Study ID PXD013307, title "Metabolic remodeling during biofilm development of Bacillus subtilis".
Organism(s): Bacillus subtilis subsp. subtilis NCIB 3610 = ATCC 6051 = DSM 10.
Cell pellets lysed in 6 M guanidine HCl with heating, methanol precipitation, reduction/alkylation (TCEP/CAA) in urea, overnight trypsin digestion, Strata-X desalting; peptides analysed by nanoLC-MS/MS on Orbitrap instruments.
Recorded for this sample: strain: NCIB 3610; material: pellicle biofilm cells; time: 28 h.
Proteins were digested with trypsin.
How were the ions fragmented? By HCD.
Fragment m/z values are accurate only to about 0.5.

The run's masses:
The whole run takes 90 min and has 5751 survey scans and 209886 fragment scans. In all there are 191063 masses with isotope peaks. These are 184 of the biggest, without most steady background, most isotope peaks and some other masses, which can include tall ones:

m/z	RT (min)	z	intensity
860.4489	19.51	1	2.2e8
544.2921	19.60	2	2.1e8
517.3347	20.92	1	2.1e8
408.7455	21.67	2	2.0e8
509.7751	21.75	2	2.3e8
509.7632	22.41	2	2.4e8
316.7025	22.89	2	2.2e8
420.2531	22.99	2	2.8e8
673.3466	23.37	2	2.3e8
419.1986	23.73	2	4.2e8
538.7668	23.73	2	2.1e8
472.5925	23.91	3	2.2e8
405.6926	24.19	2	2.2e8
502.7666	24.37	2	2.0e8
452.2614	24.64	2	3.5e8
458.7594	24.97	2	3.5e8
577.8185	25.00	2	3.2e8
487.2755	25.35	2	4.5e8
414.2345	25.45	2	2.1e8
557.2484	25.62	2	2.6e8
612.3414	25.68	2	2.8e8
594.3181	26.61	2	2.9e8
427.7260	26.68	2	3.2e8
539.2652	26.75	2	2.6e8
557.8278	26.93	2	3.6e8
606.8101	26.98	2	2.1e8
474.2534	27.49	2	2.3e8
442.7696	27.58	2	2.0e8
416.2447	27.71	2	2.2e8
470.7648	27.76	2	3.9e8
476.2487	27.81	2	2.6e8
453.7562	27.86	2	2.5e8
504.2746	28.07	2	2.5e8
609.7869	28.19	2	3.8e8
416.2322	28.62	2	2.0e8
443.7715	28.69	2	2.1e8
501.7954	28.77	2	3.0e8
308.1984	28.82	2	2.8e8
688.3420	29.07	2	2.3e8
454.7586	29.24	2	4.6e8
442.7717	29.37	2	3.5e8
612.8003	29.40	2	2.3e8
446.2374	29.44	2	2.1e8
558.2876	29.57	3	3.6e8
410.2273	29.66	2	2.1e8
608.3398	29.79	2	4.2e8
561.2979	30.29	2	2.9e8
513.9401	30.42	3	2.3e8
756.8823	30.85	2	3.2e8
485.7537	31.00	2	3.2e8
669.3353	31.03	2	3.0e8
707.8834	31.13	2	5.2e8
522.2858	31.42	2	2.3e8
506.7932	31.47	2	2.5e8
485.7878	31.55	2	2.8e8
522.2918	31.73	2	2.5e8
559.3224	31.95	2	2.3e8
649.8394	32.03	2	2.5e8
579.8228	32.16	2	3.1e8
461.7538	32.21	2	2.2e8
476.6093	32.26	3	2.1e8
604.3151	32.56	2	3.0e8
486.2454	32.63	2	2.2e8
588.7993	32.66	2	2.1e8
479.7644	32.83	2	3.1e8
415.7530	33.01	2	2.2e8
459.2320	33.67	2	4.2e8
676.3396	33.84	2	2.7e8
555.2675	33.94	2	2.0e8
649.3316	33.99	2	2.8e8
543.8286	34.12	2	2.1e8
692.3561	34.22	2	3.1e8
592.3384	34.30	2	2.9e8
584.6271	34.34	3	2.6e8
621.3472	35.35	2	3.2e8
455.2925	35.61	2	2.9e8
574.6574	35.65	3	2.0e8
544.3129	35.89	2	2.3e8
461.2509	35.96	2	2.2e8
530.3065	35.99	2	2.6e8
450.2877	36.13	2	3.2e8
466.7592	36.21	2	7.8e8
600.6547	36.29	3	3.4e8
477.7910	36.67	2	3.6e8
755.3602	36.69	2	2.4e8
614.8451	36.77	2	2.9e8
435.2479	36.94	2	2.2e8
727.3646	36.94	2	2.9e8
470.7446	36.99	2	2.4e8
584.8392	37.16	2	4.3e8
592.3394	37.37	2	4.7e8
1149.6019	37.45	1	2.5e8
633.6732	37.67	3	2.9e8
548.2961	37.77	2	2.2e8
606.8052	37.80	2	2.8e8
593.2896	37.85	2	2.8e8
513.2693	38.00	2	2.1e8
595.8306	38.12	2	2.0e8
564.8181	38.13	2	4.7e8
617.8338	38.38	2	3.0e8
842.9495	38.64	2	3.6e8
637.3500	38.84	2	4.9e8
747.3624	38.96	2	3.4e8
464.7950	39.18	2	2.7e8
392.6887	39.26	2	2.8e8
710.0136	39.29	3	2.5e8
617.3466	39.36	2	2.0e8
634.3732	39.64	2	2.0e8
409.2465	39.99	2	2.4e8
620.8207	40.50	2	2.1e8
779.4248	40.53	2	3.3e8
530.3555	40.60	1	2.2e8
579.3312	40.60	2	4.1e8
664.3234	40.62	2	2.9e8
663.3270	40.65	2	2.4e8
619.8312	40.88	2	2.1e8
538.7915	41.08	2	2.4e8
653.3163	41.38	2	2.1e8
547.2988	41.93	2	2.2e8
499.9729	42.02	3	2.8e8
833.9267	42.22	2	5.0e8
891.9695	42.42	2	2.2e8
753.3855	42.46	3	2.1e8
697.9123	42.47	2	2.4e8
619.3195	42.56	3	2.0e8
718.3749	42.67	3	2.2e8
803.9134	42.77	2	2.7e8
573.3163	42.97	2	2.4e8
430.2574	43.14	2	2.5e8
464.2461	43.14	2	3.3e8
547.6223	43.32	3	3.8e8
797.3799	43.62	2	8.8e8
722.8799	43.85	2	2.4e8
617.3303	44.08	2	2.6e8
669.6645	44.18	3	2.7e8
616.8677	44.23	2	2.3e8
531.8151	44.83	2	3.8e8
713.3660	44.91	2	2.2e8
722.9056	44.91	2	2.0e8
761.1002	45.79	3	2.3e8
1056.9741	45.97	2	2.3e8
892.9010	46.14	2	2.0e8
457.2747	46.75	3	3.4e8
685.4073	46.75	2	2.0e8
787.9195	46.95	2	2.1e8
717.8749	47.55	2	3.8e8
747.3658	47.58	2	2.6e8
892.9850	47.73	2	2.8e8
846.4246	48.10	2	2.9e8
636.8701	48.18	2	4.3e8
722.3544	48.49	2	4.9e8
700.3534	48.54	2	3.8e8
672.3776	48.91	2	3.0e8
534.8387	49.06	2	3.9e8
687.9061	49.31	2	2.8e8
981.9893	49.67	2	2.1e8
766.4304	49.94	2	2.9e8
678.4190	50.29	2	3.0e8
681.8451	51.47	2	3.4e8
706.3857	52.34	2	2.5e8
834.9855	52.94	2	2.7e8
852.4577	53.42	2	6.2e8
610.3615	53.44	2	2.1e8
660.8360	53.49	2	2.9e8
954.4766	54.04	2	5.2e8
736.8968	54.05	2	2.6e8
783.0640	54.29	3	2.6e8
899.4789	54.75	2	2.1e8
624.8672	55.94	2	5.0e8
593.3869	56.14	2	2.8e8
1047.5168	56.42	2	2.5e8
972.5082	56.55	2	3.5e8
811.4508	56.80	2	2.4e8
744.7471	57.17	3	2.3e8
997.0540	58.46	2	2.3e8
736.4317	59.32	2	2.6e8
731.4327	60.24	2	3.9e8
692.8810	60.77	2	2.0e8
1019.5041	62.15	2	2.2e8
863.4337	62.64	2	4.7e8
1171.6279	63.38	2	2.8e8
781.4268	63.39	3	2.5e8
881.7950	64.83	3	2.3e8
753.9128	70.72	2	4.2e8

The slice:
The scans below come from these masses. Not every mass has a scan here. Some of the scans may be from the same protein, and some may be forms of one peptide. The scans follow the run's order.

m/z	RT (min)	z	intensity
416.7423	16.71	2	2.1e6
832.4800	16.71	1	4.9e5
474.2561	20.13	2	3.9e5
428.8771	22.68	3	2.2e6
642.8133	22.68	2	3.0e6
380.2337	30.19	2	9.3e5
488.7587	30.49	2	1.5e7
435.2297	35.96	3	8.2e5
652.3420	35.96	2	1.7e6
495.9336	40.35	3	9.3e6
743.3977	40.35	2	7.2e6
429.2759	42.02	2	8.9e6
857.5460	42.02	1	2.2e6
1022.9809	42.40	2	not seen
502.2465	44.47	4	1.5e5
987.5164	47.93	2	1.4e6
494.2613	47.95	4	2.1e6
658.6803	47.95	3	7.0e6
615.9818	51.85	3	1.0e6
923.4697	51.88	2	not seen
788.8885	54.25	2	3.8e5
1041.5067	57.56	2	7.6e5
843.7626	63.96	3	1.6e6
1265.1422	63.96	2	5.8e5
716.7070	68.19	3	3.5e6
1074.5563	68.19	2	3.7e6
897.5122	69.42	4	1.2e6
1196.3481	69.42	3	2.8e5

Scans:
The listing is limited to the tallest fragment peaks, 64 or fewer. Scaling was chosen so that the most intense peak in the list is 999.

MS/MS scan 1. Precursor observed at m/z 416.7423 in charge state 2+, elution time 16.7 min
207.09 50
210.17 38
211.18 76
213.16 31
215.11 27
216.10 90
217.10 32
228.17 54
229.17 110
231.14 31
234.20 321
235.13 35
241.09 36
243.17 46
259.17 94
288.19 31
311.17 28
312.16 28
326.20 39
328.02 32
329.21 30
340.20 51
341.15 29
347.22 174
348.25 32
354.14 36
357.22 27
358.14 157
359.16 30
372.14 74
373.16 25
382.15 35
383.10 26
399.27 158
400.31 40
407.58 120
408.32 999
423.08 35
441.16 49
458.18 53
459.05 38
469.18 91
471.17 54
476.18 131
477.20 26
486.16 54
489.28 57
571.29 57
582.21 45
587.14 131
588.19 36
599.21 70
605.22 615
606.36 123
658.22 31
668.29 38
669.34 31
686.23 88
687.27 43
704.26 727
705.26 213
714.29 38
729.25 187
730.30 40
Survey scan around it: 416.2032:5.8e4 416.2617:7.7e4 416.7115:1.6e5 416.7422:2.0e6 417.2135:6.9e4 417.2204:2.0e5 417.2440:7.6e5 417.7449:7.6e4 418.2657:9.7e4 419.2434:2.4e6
Marked peaks:
234.20  y_2
347.22  y_3
476.18  y_4
605.22  y_5
704.26  y_6
228.17  b_2
357.22  b_3
486.16  b_4
599.21  b_5
686.23  b_6
216.10  y_2-H2O
587.14  y_5-H2O
210.17  b_2-H2O
211.18  b_2-NH3
340.20  b_3-NH3
469.18  b_4-NH3
582.21  b_5-NH3
668.29  b_6-H2O
407.58  prec-H2O(2+)
477.20  y_4 M+1
606.36  y_5 M+1
705.26  y_6 M+1
Match: KVEELSK (0.99)
Source protein: Uncharacterized ABC transporter ATP-binding protein YhaQ (yhaQ, C0SPB4)

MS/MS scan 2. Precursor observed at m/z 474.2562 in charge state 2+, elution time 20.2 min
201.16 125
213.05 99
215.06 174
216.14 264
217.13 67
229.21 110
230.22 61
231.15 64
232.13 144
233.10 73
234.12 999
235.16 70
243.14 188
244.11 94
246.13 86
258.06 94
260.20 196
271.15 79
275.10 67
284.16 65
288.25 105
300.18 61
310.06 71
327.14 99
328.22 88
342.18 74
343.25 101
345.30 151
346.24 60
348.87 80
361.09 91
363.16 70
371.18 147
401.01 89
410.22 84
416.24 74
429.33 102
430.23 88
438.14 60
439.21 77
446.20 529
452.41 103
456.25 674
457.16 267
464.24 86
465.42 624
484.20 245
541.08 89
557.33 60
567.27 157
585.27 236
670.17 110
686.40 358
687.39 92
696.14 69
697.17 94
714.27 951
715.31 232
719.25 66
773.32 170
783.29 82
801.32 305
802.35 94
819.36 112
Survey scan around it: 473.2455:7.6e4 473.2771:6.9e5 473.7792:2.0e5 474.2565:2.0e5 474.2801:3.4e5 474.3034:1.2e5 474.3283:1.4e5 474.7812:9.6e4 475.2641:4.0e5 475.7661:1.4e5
Marked peaks:
234.12  y_2
363.16  y_3
464.24  y_4
719.25  y_7
229.21  b_2
300.18  b_3
371.18  b_4
484.20  b_5
585.27  b_6
714.27  b_7
801.32  b_8
567.27  b_6-H2O
783.29  b_8-H2O
201.16  a_2
557.33  a_6
773.32  a_8
465.42  prec-H2O(2+)
715.31  b_7 M+1
802.35  b_8 M+1
Match: EVAALTESK (0.99)
Source protein: Branched-chain-amino-acid aminotransferase 2 (ilvK, P39576)

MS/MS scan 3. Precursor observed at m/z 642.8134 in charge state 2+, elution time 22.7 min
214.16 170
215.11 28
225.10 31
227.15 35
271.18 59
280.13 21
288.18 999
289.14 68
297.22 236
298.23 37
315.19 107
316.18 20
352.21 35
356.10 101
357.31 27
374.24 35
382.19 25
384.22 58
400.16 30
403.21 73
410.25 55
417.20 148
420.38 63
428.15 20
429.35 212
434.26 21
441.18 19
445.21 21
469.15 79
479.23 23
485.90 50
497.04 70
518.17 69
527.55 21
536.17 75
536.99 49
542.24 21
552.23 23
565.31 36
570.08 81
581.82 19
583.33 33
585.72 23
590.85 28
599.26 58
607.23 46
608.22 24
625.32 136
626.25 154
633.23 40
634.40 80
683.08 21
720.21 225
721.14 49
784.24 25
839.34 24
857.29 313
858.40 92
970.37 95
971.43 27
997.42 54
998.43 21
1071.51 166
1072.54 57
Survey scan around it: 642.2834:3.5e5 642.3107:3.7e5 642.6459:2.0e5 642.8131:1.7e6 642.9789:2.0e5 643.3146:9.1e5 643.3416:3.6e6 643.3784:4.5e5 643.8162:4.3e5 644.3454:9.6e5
Marked peaks:
288.18  y_2
403.21  y_3
518.17  y_4
633.23  y_5
720.21  y_6
857.29  y_7
429.35  y_7(2+)
970.37  y_8
1071.51  y_9
214.16  b_2
315.19  b_3
428.15  b_4
565.31  b_5
997.42  b_9
271.18  y_2-NH3
839.34  y_7-H2O
297.22  b_3-H2O
410.25  b_4-H2O
400.16  a_4
721.14  y_6 M+1
858.40  y_7 M+1
971.43  y_8 M+1
998.43  b_9 M+1
1072.54  y_9 M+1
Match: NVTIHSDDDLR (0.99)
Source protein: Uncharacterized ABC transporter ATP-binding protein YhaQ (yhaQ, C0SPB4)

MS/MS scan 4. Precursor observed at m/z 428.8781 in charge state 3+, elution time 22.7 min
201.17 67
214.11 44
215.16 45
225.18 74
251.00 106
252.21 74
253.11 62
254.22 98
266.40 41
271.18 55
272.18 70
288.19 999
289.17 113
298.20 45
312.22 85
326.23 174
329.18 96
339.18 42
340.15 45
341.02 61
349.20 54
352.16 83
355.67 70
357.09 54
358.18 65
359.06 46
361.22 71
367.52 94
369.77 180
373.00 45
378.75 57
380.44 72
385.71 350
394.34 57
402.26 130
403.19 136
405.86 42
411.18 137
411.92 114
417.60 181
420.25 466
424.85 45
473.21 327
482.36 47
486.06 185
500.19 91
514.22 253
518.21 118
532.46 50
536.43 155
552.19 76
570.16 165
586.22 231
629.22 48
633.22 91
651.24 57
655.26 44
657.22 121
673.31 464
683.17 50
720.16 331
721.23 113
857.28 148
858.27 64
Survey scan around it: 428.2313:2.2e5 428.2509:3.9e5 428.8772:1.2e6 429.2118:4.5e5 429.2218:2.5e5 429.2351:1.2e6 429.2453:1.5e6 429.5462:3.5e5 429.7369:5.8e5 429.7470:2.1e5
The same neutral mass as scan 3, in a different charge state and at about the same time. Recurring here: scan 3's b_2, y_2, y_3, y_4, y_5, y_6 and y_7.
Marked peaks:
288.19  y_2
403.19  y_3
518.21  y_4
633.22  y_5
720.16  y_6
857.28  y_7
486.06  y_8(2+)
536.43  y_9(2+)
586.22  y_10(2+)
214.11  b_2
271.18  y_2-NH3
500.19  y_4-H2O
420.25  y_7-H2O(2+)
411.18  b_4-NH3
721.23  y_6 M+1
858.27  y_7 M+1
Match: NVTIHSDDDLR (0.99)
Source protein: Uncharacterized ABC transporter ATP-binding protein YhaQ (yhaQ, C0SPB4)

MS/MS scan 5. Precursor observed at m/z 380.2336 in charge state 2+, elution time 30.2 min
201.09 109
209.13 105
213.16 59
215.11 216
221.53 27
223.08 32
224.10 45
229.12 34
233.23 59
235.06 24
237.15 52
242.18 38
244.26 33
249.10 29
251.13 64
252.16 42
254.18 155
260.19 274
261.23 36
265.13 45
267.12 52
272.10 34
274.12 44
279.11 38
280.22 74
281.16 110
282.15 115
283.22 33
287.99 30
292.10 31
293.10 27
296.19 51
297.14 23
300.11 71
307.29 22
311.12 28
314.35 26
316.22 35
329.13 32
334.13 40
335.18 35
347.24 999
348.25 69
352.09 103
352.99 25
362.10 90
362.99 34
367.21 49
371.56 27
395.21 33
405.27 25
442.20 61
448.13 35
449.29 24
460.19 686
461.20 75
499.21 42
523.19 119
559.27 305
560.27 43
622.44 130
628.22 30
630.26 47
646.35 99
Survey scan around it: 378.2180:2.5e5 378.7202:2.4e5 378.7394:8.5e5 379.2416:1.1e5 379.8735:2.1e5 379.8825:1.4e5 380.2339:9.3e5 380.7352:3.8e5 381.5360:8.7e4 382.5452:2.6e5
Marked peaks:
260.19  y_2
347.24  y_3
460.19  y_4
559.27  y_5
201.09  b_2
300.11  b_3
242.18  y_2-H2O
282.15  b_3-H2O
395.21  b_4-H2O
272.10  a_3
461.20  y_4 M+1
560.27  y_5 M+1
Match: EAVISLK (0.90)
Source protein: Uncharacterized ABC transporter ATP-binding protein YhaQ (yhaQ, C0SPB4)

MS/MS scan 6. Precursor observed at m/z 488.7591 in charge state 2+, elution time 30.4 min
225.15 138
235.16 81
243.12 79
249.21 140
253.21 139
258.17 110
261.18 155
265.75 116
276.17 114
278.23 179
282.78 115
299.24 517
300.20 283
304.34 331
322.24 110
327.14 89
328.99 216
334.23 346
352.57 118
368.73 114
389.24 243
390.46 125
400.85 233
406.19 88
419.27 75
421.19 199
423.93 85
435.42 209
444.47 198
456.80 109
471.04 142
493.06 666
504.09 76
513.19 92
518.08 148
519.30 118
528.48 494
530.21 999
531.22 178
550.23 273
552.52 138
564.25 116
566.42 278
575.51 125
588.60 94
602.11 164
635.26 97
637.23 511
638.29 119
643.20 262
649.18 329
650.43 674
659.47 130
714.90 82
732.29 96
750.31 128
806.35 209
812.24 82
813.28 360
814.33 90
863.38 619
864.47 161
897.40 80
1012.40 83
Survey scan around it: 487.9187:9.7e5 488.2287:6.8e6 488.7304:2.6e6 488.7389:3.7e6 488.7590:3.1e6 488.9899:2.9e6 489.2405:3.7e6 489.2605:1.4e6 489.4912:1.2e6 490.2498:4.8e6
Marked peaks:
304.34  y_2
530.21  y_4
265.75  y_4(2+)
643.20  y_5
322.24  y_5(2+)
806.35  y_6
863.38  y_7
334.23  b_3
513.19  y_4-NH3
419.27  a_4
531.22  y_4 M+1
864.47  y_7 M+1
Match: IGYLPEER (0.80)
Source protein: Uncharacterized ABC transporter ATP-binding protein YhaQ (yhaQ, C0SPB4), if the peptide is right

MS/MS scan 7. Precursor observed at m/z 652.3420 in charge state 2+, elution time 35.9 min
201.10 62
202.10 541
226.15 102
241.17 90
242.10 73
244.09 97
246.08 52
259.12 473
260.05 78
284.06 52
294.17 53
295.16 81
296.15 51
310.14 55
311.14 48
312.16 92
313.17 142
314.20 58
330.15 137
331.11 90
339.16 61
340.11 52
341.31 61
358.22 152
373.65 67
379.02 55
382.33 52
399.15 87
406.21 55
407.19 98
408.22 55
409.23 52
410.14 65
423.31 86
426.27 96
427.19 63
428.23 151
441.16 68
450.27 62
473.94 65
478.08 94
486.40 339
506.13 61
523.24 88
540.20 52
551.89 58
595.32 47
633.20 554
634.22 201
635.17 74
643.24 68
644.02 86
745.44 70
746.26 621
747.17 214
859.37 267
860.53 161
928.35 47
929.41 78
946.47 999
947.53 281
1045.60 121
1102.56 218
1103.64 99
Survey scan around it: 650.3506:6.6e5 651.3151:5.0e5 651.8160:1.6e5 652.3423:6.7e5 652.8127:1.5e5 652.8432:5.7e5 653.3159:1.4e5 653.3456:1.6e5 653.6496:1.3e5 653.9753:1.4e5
Marked peaks:
312.16  y_2
399.15  y_3
486.40  y_4
633.20  y_5
746.26  y_6
373.65  y_6(2+)
859.37  y_7
946.47  y_8
473.94  y_8(2+)
1045.60  y_9
523.24  y_9(2+)
1102.56  y_10
551.89  y_10(2+)
595.32  y_11(2+)
202.10  b_2
259.12  b_3
358.22  b_4
294.17  y_2-H2O
295.16  y_2-NH3
929.41  y_8-NH3
241.17  b_3-H2O
428.23  b_5-NH3
540.20  b_6-H2O
330.15  a_4
634.22  y_5 M+1
747.17  y_6 M+1
860.53  y_7 M+1
947.53  y_8 M+1
1103.64  y_10 M+1
Match: NSGVSILFSSHR (0.99)
Source protein: Uncharacterized ABC transporter ATP-binding protein YhaQ (yhaQ, C0SPB4)

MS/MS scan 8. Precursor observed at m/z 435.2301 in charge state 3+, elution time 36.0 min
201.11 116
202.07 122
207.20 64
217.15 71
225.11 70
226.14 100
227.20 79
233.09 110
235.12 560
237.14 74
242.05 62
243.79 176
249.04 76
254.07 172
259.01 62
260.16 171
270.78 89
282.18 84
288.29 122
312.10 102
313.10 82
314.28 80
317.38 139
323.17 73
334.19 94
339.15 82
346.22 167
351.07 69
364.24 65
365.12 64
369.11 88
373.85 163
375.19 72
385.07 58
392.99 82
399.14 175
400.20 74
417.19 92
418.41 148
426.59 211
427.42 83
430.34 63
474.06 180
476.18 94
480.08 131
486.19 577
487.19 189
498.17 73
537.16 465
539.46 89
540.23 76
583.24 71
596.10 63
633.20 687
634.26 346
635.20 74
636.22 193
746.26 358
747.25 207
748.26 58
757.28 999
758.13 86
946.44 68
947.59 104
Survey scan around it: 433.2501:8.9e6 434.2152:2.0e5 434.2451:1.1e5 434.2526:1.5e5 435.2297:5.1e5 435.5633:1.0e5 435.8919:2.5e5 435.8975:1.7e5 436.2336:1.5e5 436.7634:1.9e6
The same neutral mass as scan 7, in a different charge state and at about the same time. The peaks in common include scan 7's b_3, y_2, y_3, y_4, y_5, y_6, y_6(2+) and y_8.
Marked peaks:
312.10  y_2
399.14  y_3
486.19  y_4
633.20  y_5
746.26  y_6
373.85  y_6(2+)
430.34  y_7(2+)
946.44  y_8
202.07  b_2
259.01  b_3
242.05  b_3-NH3
270.78  b_6-H2O(2+)
417.19  a_5
487.19  y_4 M+1
634.26  y_5 M+1
747.25  y_6 M+1
Match: NSGVSILFSSHR (0.99)
Source protein: Uncharacterized ABC transporter ATP-binding protein YhaQ (yhaQ, C0SPB4)

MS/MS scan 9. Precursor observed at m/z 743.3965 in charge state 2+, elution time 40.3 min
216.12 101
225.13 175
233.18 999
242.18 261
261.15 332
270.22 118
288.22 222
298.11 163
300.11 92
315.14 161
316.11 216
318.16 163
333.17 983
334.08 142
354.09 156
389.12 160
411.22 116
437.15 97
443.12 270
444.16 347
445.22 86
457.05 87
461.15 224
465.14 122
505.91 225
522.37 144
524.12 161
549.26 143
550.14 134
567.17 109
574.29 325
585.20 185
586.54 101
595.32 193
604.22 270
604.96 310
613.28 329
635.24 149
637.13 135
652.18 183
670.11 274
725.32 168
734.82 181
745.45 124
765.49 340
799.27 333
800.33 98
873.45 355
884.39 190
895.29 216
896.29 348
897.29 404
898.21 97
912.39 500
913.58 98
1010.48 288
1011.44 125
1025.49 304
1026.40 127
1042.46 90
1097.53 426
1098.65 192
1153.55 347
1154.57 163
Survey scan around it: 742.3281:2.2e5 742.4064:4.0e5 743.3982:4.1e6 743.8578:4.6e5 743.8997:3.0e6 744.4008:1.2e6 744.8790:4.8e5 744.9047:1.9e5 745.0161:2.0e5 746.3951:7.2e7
Marked peaks:
333.17  y_2
461.15  y_3
574.29  y_4
873.45  y_7
437.15  y_7(2+)
1010.48  y_8
505.91  y_8(2+)
1097.53  y_9
549.26  y_9(2+)
261.15  b_2
389.12  b_3
613.28  b_5
799.27  b_7
912.39  b_8
1025.49  b_9
1153.55  b_10
315.14  y_2-H2O
316.11  y_2-NH3
443.12  y_3-H2O
444.16  y_3-NH3
595.32  b_5-H2O
725.32  b_6-NH3
233.18  a_2
585.20  a_5
884.39  a_8
445.22  y_3-NH3 M+1
800.33  b_7 M+1
913.58  b_8 M+1
1011.44  y_8 M+1
1026.40  b_9 M+1
1098.65  y_9 M+1
1154.57  b_10 M+1
Match: FLQSHEGILQWK (0.99)
Source protein: Uncharacterized ABC transporter ATP-binding protein YhaQ (yhaQ, C0SPB4)

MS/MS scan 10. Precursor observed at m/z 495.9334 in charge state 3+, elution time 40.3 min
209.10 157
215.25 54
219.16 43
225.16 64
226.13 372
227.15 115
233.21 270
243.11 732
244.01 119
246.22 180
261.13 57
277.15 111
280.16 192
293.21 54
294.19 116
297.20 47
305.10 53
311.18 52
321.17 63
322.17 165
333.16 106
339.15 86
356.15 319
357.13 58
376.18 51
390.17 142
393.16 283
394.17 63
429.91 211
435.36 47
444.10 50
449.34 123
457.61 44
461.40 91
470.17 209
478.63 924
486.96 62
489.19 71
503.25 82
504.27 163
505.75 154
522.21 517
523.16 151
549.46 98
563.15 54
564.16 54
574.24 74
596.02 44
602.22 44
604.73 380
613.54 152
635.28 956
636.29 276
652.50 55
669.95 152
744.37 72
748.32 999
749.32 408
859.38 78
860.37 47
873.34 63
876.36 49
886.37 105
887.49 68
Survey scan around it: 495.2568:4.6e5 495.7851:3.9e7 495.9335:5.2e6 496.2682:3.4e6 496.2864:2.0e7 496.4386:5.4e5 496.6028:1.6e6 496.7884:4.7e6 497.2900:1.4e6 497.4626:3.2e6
Same neutral mass as scan 9, in a different charge state and at about the same time. The peaks in common include scan 9's b_2, y_2, y_3, y_4, y_7, y_8(2+) and y_9(2+).
Marked peaks:
333.16  y_2
461.40  y_3
574.24  y_4
744.37  y_6
873.34  y_7
505.75  y_8(2+)
549.46  y_9(2+)
613.54  y_10(2+)
669.95  y_11(2+)
261.13  b_2
243.11  b_2-H2O
504.27  b_9-H2O(2+)
233.21  a_2
Match: FLQSHEGILQWK (0.99)
Source protein: Uncharacterized ABC transporter ATP-binding protein YhaQ (yhaQ, C0SPB4)

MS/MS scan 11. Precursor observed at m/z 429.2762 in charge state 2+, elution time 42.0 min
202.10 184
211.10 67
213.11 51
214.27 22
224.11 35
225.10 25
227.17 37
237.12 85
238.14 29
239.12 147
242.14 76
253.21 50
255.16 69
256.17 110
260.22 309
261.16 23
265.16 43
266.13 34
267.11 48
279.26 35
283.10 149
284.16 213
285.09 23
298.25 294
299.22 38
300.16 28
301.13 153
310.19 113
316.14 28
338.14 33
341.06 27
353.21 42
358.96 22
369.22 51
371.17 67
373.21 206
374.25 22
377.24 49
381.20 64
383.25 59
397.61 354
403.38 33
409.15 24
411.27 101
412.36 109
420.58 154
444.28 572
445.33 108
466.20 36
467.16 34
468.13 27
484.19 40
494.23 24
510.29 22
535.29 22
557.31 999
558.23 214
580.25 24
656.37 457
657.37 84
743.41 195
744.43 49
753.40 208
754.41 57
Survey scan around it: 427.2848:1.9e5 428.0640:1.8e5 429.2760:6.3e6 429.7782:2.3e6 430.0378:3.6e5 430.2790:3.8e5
Marked peaks:
260.22  y_2
373.21  y_3
444.28  y_4
557.31  y_5
656.37  y_6
743.41  y_7
202.10  b_2
301.13  b_3
242.14  y_2-H2O
283.10  b_3-H2O
284.16  b_3-NH3
580.25  b_6-H2O
374.25  y_3 M+1
445.33  y_4 M+1
558.23  y_5 M+1
657.37  y_6 M+1
744.43  y_7 M+1
Match: NSVIALLK (0.99)
Source protein: Branched-chain-amino-acid aminotransferase 2 (ilvK, P39576)

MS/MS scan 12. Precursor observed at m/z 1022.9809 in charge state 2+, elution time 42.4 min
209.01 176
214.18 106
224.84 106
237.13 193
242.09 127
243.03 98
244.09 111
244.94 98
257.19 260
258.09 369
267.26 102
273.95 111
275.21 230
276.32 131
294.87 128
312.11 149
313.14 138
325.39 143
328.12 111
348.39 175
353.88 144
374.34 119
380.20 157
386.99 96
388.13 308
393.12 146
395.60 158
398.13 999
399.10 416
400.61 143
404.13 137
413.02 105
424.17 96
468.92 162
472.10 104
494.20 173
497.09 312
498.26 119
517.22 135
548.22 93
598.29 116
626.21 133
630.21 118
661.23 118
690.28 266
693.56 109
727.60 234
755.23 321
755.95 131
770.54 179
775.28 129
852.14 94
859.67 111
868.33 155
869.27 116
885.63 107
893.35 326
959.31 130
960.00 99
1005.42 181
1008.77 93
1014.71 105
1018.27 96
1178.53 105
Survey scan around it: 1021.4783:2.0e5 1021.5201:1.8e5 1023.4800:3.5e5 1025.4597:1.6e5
Marked peaks:
275.21  y_2
388.13  y_3
661.23  y_5
893.35  y_14(2+)
398.13  b_3
497.09  b_4
626.21  b_5
755.23  b_6
868.33  b_7
257.19  y_2-H2O
258.09  y_2-NH3
380.20  b_3-H2O
598.29  a_5
498.26  b_4 M+1
Match: MEHVEELC(cam)ENLC(cam)ILQK (0.99)
Source protein: Uncharacterized ABC transporter ATP-binding protein YhaQ (yhaQ, C0SPB4)

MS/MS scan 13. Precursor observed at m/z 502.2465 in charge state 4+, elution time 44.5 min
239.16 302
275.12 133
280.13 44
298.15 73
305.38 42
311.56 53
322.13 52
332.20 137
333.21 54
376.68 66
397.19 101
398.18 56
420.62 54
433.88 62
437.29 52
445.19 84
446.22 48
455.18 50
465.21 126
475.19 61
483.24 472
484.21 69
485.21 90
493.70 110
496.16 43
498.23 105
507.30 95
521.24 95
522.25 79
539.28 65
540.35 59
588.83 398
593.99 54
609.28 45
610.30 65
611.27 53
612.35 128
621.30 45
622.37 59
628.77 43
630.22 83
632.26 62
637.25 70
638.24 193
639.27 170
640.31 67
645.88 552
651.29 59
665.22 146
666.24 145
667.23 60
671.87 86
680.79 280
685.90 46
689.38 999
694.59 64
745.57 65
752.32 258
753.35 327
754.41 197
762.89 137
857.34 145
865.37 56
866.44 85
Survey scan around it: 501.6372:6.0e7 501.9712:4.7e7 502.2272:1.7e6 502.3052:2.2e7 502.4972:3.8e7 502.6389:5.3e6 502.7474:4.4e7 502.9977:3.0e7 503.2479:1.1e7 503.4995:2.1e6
Marked peaks: -
Match: unknown

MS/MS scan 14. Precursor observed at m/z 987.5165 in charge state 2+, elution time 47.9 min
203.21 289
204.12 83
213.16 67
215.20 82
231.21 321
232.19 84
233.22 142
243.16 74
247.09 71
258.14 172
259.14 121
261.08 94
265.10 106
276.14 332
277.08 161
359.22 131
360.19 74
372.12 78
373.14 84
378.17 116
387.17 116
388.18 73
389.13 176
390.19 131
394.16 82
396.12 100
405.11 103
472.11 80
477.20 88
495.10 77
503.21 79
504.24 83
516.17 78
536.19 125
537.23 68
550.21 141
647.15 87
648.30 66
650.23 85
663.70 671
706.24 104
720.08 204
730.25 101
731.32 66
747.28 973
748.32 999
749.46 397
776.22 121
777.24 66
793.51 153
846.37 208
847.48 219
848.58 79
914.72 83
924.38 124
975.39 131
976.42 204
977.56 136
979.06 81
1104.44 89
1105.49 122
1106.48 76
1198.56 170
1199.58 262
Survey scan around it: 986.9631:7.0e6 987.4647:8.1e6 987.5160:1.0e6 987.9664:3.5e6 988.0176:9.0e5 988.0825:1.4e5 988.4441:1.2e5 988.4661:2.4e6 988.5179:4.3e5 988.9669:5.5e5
Marked peaks:
389.13  y_3
536.19  y_4
1198.56  y_10
405.11  b_3
647.15  b_5
776.22  b_6
793.51  b_13(2+)
372.12  y_3-NH3
747.28  y_6-NH3
258.14  b_2-H2O
387.17  b_3-H2O
748.32  a_6
276.14  b_2 or y_2
777.24  b_6 M+1
Match: KFELEEPSLHDIFIEK (0.99)
Source protein: Uncharacterized ABC transporter ATP-binding protein YhaQ (yhaQ, C0SPB4)

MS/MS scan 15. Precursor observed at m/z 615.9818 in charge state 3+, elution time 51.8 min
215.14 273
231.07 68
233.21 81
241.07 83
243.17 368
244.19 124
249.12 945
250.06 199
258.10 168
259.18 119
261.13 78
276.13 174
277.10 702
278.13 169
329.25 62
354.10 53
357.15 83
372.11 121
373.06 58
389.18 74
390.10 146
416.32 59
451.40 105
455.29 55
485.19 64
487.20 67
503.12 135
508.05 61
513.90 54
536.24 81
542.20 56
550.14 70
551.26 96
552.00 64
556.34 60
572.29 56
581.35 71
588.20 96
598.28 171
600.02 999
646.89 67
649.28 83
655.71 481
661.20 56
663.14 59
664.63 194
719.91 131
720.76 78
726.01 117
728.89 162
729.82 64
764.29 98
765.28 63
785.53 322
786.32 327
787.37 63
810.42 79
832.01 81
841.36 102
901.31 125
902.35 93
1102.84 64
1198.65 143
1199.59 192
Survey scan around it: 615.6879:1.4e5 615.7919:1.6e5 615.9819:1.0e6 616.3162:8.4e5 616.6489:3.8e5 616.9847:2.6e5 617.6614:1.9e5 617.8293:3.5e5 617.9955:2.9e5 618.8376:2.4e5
Relative to scan 14, the neutral mass is about 128.09 Da lighter. Recurring here: that scan's y_3, y_4 and y_10. Shifted by that mass: scan 14's b_3 to 277.10 (b_2 here).
Marked peaks:
276.13  y_2
389.18  y_3
536.24  y_4
649.28  y_5
764.29  y_6
451.40  y_7(2+)
508.05  y_8(2+)
551.26  y_9(2+)
1198.65  y_10
600.02  y_10(2+)
664.63  y_11(2+)
728.89  y_12(2+)
785.53  y_13(2+)
277.10  b_2
390.10  b_3
655.71  b_11(2+)
786.32  b_13(2+)
258.10  y_2-H2O
719.91  y_12-H2O(2+)
646.89  b_11-H2O(2+)
249.12  a_2
372.11  b_3-H2O or y_3-NH3
765.28  y_6 M+1
Match: FELEEPSLHDIFIEK (0.99)
Source protein: Uncharacterized ABC transporter ATP-binding protein YhaQ (yhaQ, C0SPB4)

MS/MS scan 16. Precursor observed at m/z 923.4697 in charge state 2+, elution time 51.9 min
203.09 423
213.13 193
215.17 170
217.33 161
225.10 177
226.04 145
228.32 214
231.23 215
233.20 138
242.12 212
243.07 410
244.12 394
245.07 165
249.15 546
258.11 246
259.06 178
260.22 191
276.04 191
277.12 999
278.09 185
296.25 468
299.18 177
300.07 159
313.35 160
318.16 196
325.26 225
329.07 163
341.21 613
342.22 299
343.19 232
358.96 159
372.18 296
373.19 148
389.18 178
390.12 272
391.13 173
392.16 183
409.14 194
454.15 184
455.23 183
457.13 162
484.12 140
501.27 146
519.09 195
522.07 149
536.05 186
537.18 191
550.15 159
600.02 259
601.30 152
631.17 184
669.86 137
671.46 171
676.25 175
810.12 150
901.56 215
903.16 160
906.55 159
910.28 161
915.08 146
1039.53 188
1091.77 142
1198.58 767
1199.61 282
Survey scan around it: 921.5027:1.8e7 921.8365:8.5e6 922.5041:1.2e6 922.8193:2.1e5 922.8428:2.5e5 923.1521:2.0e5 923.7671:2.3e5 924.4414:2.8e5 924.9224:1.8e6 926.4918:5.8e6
The same neutral mass as scan 15, at another charge and at about the same time. Recurring here: that scan's b_2, b_3, y_2, y_3, y_4, y_10 and y_10(2+).
Marked peaks:
276.04  y_2
389.18  y_3
536.05  y_4
901.56  y_7
1198.58  y_10
600.02  y_10(2+)
277.12  b_2
390.12  b_3
519.09  b_4
258.11  y_2-H2O
501.27  b_4-H2O
249.15  a_2
372.18  b_3-H2O or y_3-NH3
1199.61  y_10 M+1
Match: FELEEPSLHDIFIEK (0.99)
Source protein: Uncharacterized ABC transporter ATP-binding protein YhaQ (yhaQ, C0SPB4)

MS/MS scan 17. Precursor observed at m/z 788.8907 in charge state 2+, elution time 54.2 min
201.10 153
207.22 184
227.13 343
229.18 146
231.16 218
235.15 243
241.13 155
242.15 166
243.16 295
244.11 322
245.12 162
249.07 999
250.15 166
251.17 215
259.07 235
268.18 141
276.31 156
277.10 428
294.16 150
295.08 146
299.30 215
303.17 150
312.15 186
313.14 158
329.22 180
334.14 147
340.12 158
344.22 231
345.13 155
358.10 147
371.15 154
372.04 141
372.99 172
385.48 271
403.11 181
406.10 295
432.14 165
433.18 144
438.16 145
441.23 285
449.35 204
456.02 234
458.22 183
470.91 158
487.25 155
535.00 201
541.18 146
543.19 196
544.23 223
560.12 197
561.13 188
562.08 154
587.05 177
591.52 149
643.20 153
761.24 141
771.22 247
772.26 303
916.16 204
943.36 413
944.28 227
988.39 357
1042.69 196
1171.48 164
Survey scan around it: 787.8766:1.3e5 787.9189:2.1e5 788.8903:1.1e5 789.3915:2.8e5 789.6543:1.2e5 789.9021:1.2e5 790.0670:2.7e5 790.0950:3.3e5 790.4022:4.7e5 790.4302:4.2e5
Marked peaks:
294.16  y_2
441.23  y_3
943.36  y_8
1171.48  y_10
277.10  b_2
406.10  b_3
259.07  b_2-H2O
249.07  a_2
944.28  y_8 M+1
Match: YIEEVGSMNIFFK (0.80)
Source protein: Branched-chain-amino-acid aminotransferase 2 (ilvK, P39576), if the peptide is right

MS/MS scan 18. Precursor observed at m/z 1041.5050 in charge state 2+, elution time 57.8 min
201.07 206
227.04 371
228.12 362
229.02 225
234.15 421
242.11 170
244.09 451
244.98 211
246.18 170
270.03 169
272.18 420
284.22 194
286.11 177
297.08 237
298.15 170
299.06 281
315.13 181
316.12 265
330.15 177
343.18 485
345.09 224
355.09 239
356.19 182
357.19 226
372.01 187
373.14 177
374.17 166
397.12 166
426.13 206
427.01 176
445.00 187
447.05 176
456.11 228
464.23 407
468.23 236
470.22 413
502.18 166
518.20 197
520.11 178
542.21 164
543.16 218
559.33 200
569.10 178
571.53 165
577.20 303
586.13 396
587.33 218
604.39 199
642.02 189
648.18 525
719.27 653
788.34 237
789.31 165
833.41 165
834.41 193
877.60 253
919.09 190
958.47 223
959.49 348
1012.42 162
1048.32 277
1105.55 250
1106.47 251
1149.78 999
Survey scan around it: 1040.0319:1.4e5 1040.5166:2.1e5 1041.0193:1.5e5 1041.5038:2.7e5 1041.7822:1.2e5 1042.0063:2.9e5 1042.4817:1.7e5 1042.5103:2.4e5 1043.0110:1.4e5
Against scan 2, the neutral mass is about 1134.50 Da heavier. The peaks in common include that scan's y_2, y_4 and y_7.
Marked peaks:
234.15  y_2
464.23  y_4
577.20  y_5
648.18  y_6
719.27  y_7
1048.32  y_10
1149.78  y_11
299.06  b_4
543.16  b_6
345.09  y_3-H2O
447.05  y_4-NH3
Match: GAVADEFGWTTEVAALTESK (0.99)
Source protein: Branched-chain-amino-acid aminotransferase 2 (ilvK, P39576)

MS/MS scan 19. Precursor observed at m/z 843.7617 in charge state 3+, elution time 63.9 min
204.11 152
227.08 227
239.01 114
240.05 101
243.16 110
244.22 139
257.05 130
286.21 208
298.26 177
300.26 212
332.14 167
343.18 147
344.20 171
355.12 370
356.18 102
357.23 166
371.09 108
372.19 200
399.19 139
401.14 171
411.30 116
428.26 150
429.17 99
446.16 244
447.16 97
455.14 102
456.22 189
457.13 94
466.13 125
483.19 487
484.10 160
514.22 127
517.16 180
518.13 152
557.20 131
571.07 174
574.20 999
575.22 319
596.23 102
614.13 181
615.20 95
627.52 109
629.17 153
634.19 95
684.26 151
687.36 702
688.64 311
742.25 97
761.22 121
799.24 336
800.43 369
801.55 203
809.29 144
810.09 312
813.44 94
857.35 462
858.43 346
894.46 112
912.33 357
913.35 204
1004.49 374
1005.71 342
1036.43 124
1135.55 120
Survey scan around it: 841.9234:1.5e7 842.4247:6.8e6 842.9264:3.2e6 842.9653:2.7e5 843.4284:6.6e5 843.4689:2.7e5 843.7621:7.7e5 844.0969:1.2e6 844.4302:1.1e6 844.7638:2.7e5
Marked peaks:
204.11  y_2
332.14  y_4
446.16  y_5
517.16  y_6
574.20  y_7
687.36  y_8
344.20  y_8(2+)
800.43  y_9
857.35  y_10
1004.49  y_11
1135.55  y_12
809.29  y_16(2+)
343.18  b_4
456.22  b_5
684.26  b_7
799.24  b_8
912.33  b_9
257.05  y_3-H2O
557.20  y_7-NH3
286.21  b_3 or b_6(2+)
447.16  y_5 M+1
575.22  y_7 M+1
801.55  y_9 M+1
913.35  b_9 M+1
Match: AVDGLDLDIPEQQMFGLLGANGAGK (0.99)
Source protein: Uncharacterized ABC transporter ATP-binding protein YhaQ (yhaQ, C0SPB4)

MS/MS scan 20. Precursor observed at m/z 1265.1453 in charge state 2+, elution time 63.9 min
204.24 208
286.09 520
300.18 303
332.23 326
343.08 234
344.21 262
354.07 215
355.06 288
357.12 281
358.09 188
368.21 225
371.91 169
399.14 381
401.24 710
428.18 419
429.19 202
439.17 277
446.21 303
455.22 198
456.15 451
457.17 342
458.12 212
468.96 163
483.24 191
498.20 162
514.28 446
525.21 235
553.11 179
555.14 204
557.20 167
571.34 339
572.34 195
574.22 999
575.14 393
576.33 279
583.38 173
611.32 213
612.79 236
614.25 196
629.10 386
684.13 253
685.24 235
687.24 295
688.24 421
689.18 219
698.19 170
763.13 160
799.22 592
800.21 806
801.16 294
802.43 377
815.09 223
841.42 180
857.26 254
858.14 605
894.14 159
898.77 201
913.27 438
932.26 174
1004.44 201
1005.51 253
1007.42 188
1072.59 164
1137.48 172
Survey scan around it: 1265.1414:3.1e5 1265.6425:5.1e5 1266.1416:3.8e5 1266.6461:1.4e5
Same neutral mass as scan 19, in a different charge state and at about the same time. The peaks in common include that scan's y_2, y_4, y_5, y_7, y_8, y_9, y_10 and y_11.
Marked peaks:
204.24  y_2
332.23  y_4
446.21  y_5
574.22  y_7
687.24  y_8
800.21  y_9
857.26  y_10
1004.44  y_11
286.09  b_3
343.08  b_4
456.15  b_5
571.34  b_6
684.13  b_7
799.22  b_8
557.20  y_7-NH3
553.11  b_6-H2O
428.18  y_5-H2O or a_5
575.14  y_7 M+1
801.16  y_9 M+1
Match: AVDGLDLDIPEQQMFGLLGANGAGK (0.90)
Source protein: Uncharacterized ABC transporter ATP-binding protein YhaQ (yhaQ, C0SPB4)

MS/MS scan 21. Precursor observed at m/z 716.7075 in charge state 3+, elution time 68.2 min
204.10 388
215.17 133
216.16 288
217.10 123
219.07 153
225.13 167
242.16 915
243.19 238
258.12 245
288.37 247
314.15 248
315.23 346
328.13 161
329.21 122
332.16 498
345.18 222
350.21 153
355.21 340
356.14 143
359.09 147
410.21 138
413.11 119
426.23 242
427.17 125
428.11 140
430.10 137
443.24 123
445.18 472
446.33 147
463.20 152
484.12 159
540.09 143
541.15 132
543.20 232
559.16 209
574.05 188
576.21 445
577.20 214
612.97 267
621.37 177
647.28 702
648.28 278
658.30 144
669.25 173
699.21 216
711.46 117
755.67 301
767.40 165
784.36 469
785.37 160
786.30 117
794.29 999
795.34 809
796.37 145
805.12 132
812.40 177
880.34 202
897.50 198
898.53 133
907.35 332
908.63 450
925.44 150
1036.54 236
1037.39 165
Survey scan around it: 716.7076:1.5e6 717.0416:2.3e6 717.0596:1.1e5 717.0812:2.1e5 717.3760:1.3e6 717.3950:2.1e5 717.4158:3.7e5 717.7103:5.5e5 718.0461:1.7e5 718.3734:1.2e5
Marked peaks:
204.10  y_2
332.16  y_3
445.18  y_4
576.21  y_5
647.28  y_6
794.29  y_7
907.35  y_8
1036.54  y_9
805.12  y_14(2+)
242.16  b_2
355.21  b_3
426.23  b_4
669.25  b_6
784.36  b_7
621.37  b_11(2+)
314.15  y_3-H2O
225.13  b_2-NH3
897.50  b_8 or y_16(2+)
446.33  y_4 M+1
577.20  y_5 M+1
648.28  y_6 M+1
785.37  b_7 M+1
1037.39  y_9 M+1
Match: LQIANEDISQEIFAMLQGK (0.99)
Source protein: Uncharacterized ABC transporter ATP-binding protein YhaQ (yhaQ, C0SPB4)

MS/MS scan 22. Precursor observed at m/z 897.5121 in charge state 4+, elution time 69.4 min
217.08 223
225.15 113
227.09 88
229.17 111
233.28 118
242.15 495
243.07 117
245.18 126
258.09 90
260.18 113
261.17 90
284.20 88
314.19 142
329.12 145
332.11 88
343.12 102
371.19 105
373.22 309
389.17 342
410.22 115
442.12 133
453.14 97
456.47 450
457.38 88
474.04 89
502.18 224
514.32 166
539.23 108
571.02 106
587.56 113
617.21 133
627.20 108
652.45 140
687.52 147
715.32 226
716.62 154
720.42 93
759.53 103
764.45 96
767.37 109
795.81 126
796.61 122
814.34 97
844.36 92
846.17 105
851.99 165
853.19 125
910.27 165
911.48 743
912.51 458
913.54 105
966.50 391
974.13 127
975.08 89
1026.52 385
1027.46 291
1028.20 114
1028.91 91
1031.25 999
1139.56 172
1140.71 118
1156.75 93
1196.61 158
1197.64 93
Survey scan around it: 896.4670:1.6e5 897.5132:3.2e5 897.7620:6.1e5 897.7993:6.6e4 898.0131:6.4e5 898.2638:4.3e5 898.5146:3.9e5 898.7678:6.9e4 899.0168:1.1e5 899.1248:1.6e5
Marked peaks:
260.18  y_2
373.22  y_3
715.32  y_6
814.34  y_7
911.48  y_8
456.47  y_8(2+)
1026.52  y_9
1139.56  y_10
1196.61  y_11
764.45  y_14(2+)
389.17  b_3
851.99  b_15(2+)
966.50  b_17(2+)
242.15  b_2 or y_2-H2O
502.18  y_4 or b_4
912.51  y_8 M+1
1027.46  y_9 M+1
1140.71  y_10 M+1
1197.64  y_11 M+1
Match: IQFISAVLHKPELLILDEPFSGLDPVNVELLK (0.99)
Source protein: Uncharacterized ABC transporter ATP-binding protein YhaQ (yhaQ, C0SPB4)

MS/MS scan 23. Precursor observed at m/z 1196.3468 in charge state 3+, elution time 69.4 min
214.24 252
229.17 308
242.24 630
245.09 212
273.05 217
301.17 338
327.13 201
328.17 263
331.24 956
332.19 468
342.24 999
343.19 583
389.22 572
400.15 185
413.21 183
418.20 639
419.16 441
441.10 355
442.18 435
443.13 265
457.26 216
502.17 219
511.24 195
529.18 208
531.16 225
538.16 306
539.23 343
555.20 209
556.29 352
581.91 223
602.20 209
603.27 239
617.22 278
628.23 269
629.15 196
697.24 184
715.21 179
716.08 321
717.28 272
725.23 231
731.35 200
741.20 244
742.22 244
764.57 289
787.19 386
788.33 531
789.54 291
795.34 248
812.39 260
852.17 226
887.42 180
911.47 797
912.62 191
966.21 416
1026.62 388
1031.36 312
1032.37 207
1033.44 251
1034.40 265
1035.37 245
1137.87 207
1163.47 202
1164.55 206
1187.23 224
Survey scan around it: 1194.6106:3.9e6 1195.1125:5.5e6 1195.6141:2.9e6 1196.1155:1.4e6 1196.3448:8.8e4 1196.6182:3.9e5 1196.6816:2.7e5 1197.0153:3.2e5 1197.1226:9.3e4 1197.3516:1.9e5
The same neutral mass as scan 22, in a different charge state and at about the same time. Recurring here: scan 22's b_3, b_15(2+), b_17(2+), y_8, y_9 and y_14(2+).
Marked peaks:
301.17  y_5(2+)
911.47  y_8
1026.62  y_9
716.08  y_13(2+)
764.57  y_14(2+)
389.22  b_3
1137.87  b_10
852.17  b_15(2+)
966.21  b_17(2+)
1187.23  b_21-H2O(2+)
214.24  a_2
242.24  b_2 or y_2-H2O
502.17  b_4 or y_4
912.62  y_8 M+1
Match: IQFISAVLHKPELLILDEPFSGLDPVNVELLK (0.90)
Source protein: Uncharacterized ABC transporter ATP-binding protein YhaQ (yhaQ, C0SPB4)

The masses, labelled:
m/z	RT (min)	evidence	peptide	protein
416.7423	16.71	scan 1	KVEELSK	yhaQ
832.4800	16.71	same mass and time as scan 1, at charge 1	KVEELSK	yhaQ
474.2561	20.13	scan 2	EVAALTESK	ilvK
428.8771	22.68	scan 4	NVTIHSDDDLR	yhaQ
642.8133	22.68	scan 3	NVTIHSDDDLR	yhaQ
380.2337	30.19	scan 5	EAVISLK	yhaQ
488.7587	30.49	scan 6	IGYLPEER (uncertain)	yhaQ, if the peptide is right
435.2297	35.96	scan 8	NSGVSILFSSHR	yhaQ
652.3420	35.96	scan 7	NSGVSILFSSHR	yhaQ
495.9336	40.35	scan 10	FLQSHEGILQWK	yhaQ
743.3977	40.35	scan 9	FLQSHEGILQWK	yhaQ
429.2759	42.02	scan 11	NSVIALLK	ilvK
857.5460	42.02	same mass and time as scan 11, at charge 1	NSVIALLK	ilvK
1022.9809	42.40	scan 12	MEHVEELC(cam)ENLC(cam)ILQK	yhaQ
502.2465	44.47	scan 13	unlabelled	-
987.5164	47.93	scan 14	KFELEEPSLHDIFIEK	yhaQ
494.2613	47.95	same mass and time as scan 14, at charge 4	KFELEEPSLHDIFIEK	yhaQ
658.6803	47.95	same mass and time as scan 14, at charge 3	KFELEEPSLHDIFIEK	yhaQ
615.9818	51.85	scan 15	FELEEPSLHDIFIEK	yhaQ
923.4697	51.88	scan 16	FELEEPSLHDIFIEK	yhaQ
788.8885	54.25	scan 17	YIEEVGSMNIFFK (uncertain)	ilvK, if the peptide is right
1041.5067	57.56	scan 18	GAVADEFGWTTEVAALTESK	ilvK
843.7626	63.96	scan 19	AVDGLDLDIPEQQMFGLLGANGAGK	yhaQ
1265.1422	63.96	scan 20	AVDGLDLDIPEQQMFGLLGANGAGK	yhaQ
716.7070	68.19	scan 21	LQIANEDISQEIFAMLQGK	yhaQ
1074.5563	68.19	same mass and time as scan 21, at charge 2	LQIANEDISQEIFAMLQGK	yhaQ
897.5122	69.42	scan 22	IQFISAVLHKPELLILDEPFSGLDPVNVELLK	yhaQ
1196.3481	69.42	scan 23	IQFISAVLHKPELLILDEPFSGLDPVNVELLK	yhaQ

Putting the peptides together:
- Scans 1, 3, 4, 5, 7, 8, 9, 10, 12, 14, 15, 16, 19, 20, 21, 22 and 23: 11 peptides of Uncharacterized ABC transporter ATP-binding protein YhaQ (yhaQ, C0SPB4). These scans cover residues 16-40, 126-132, 138-204, 224-246, 254-272 and 277-292 of its 298 residues. Scan 6 may belong here too.
- Scans 2, 11 and 18: 3 peptides of Branched-chain-amino-acid aminotransferase 2 (ilvK, P39576). These scans cover residues 263-270 and 344-363 of its 363 residues. Scan 17 may belong here too.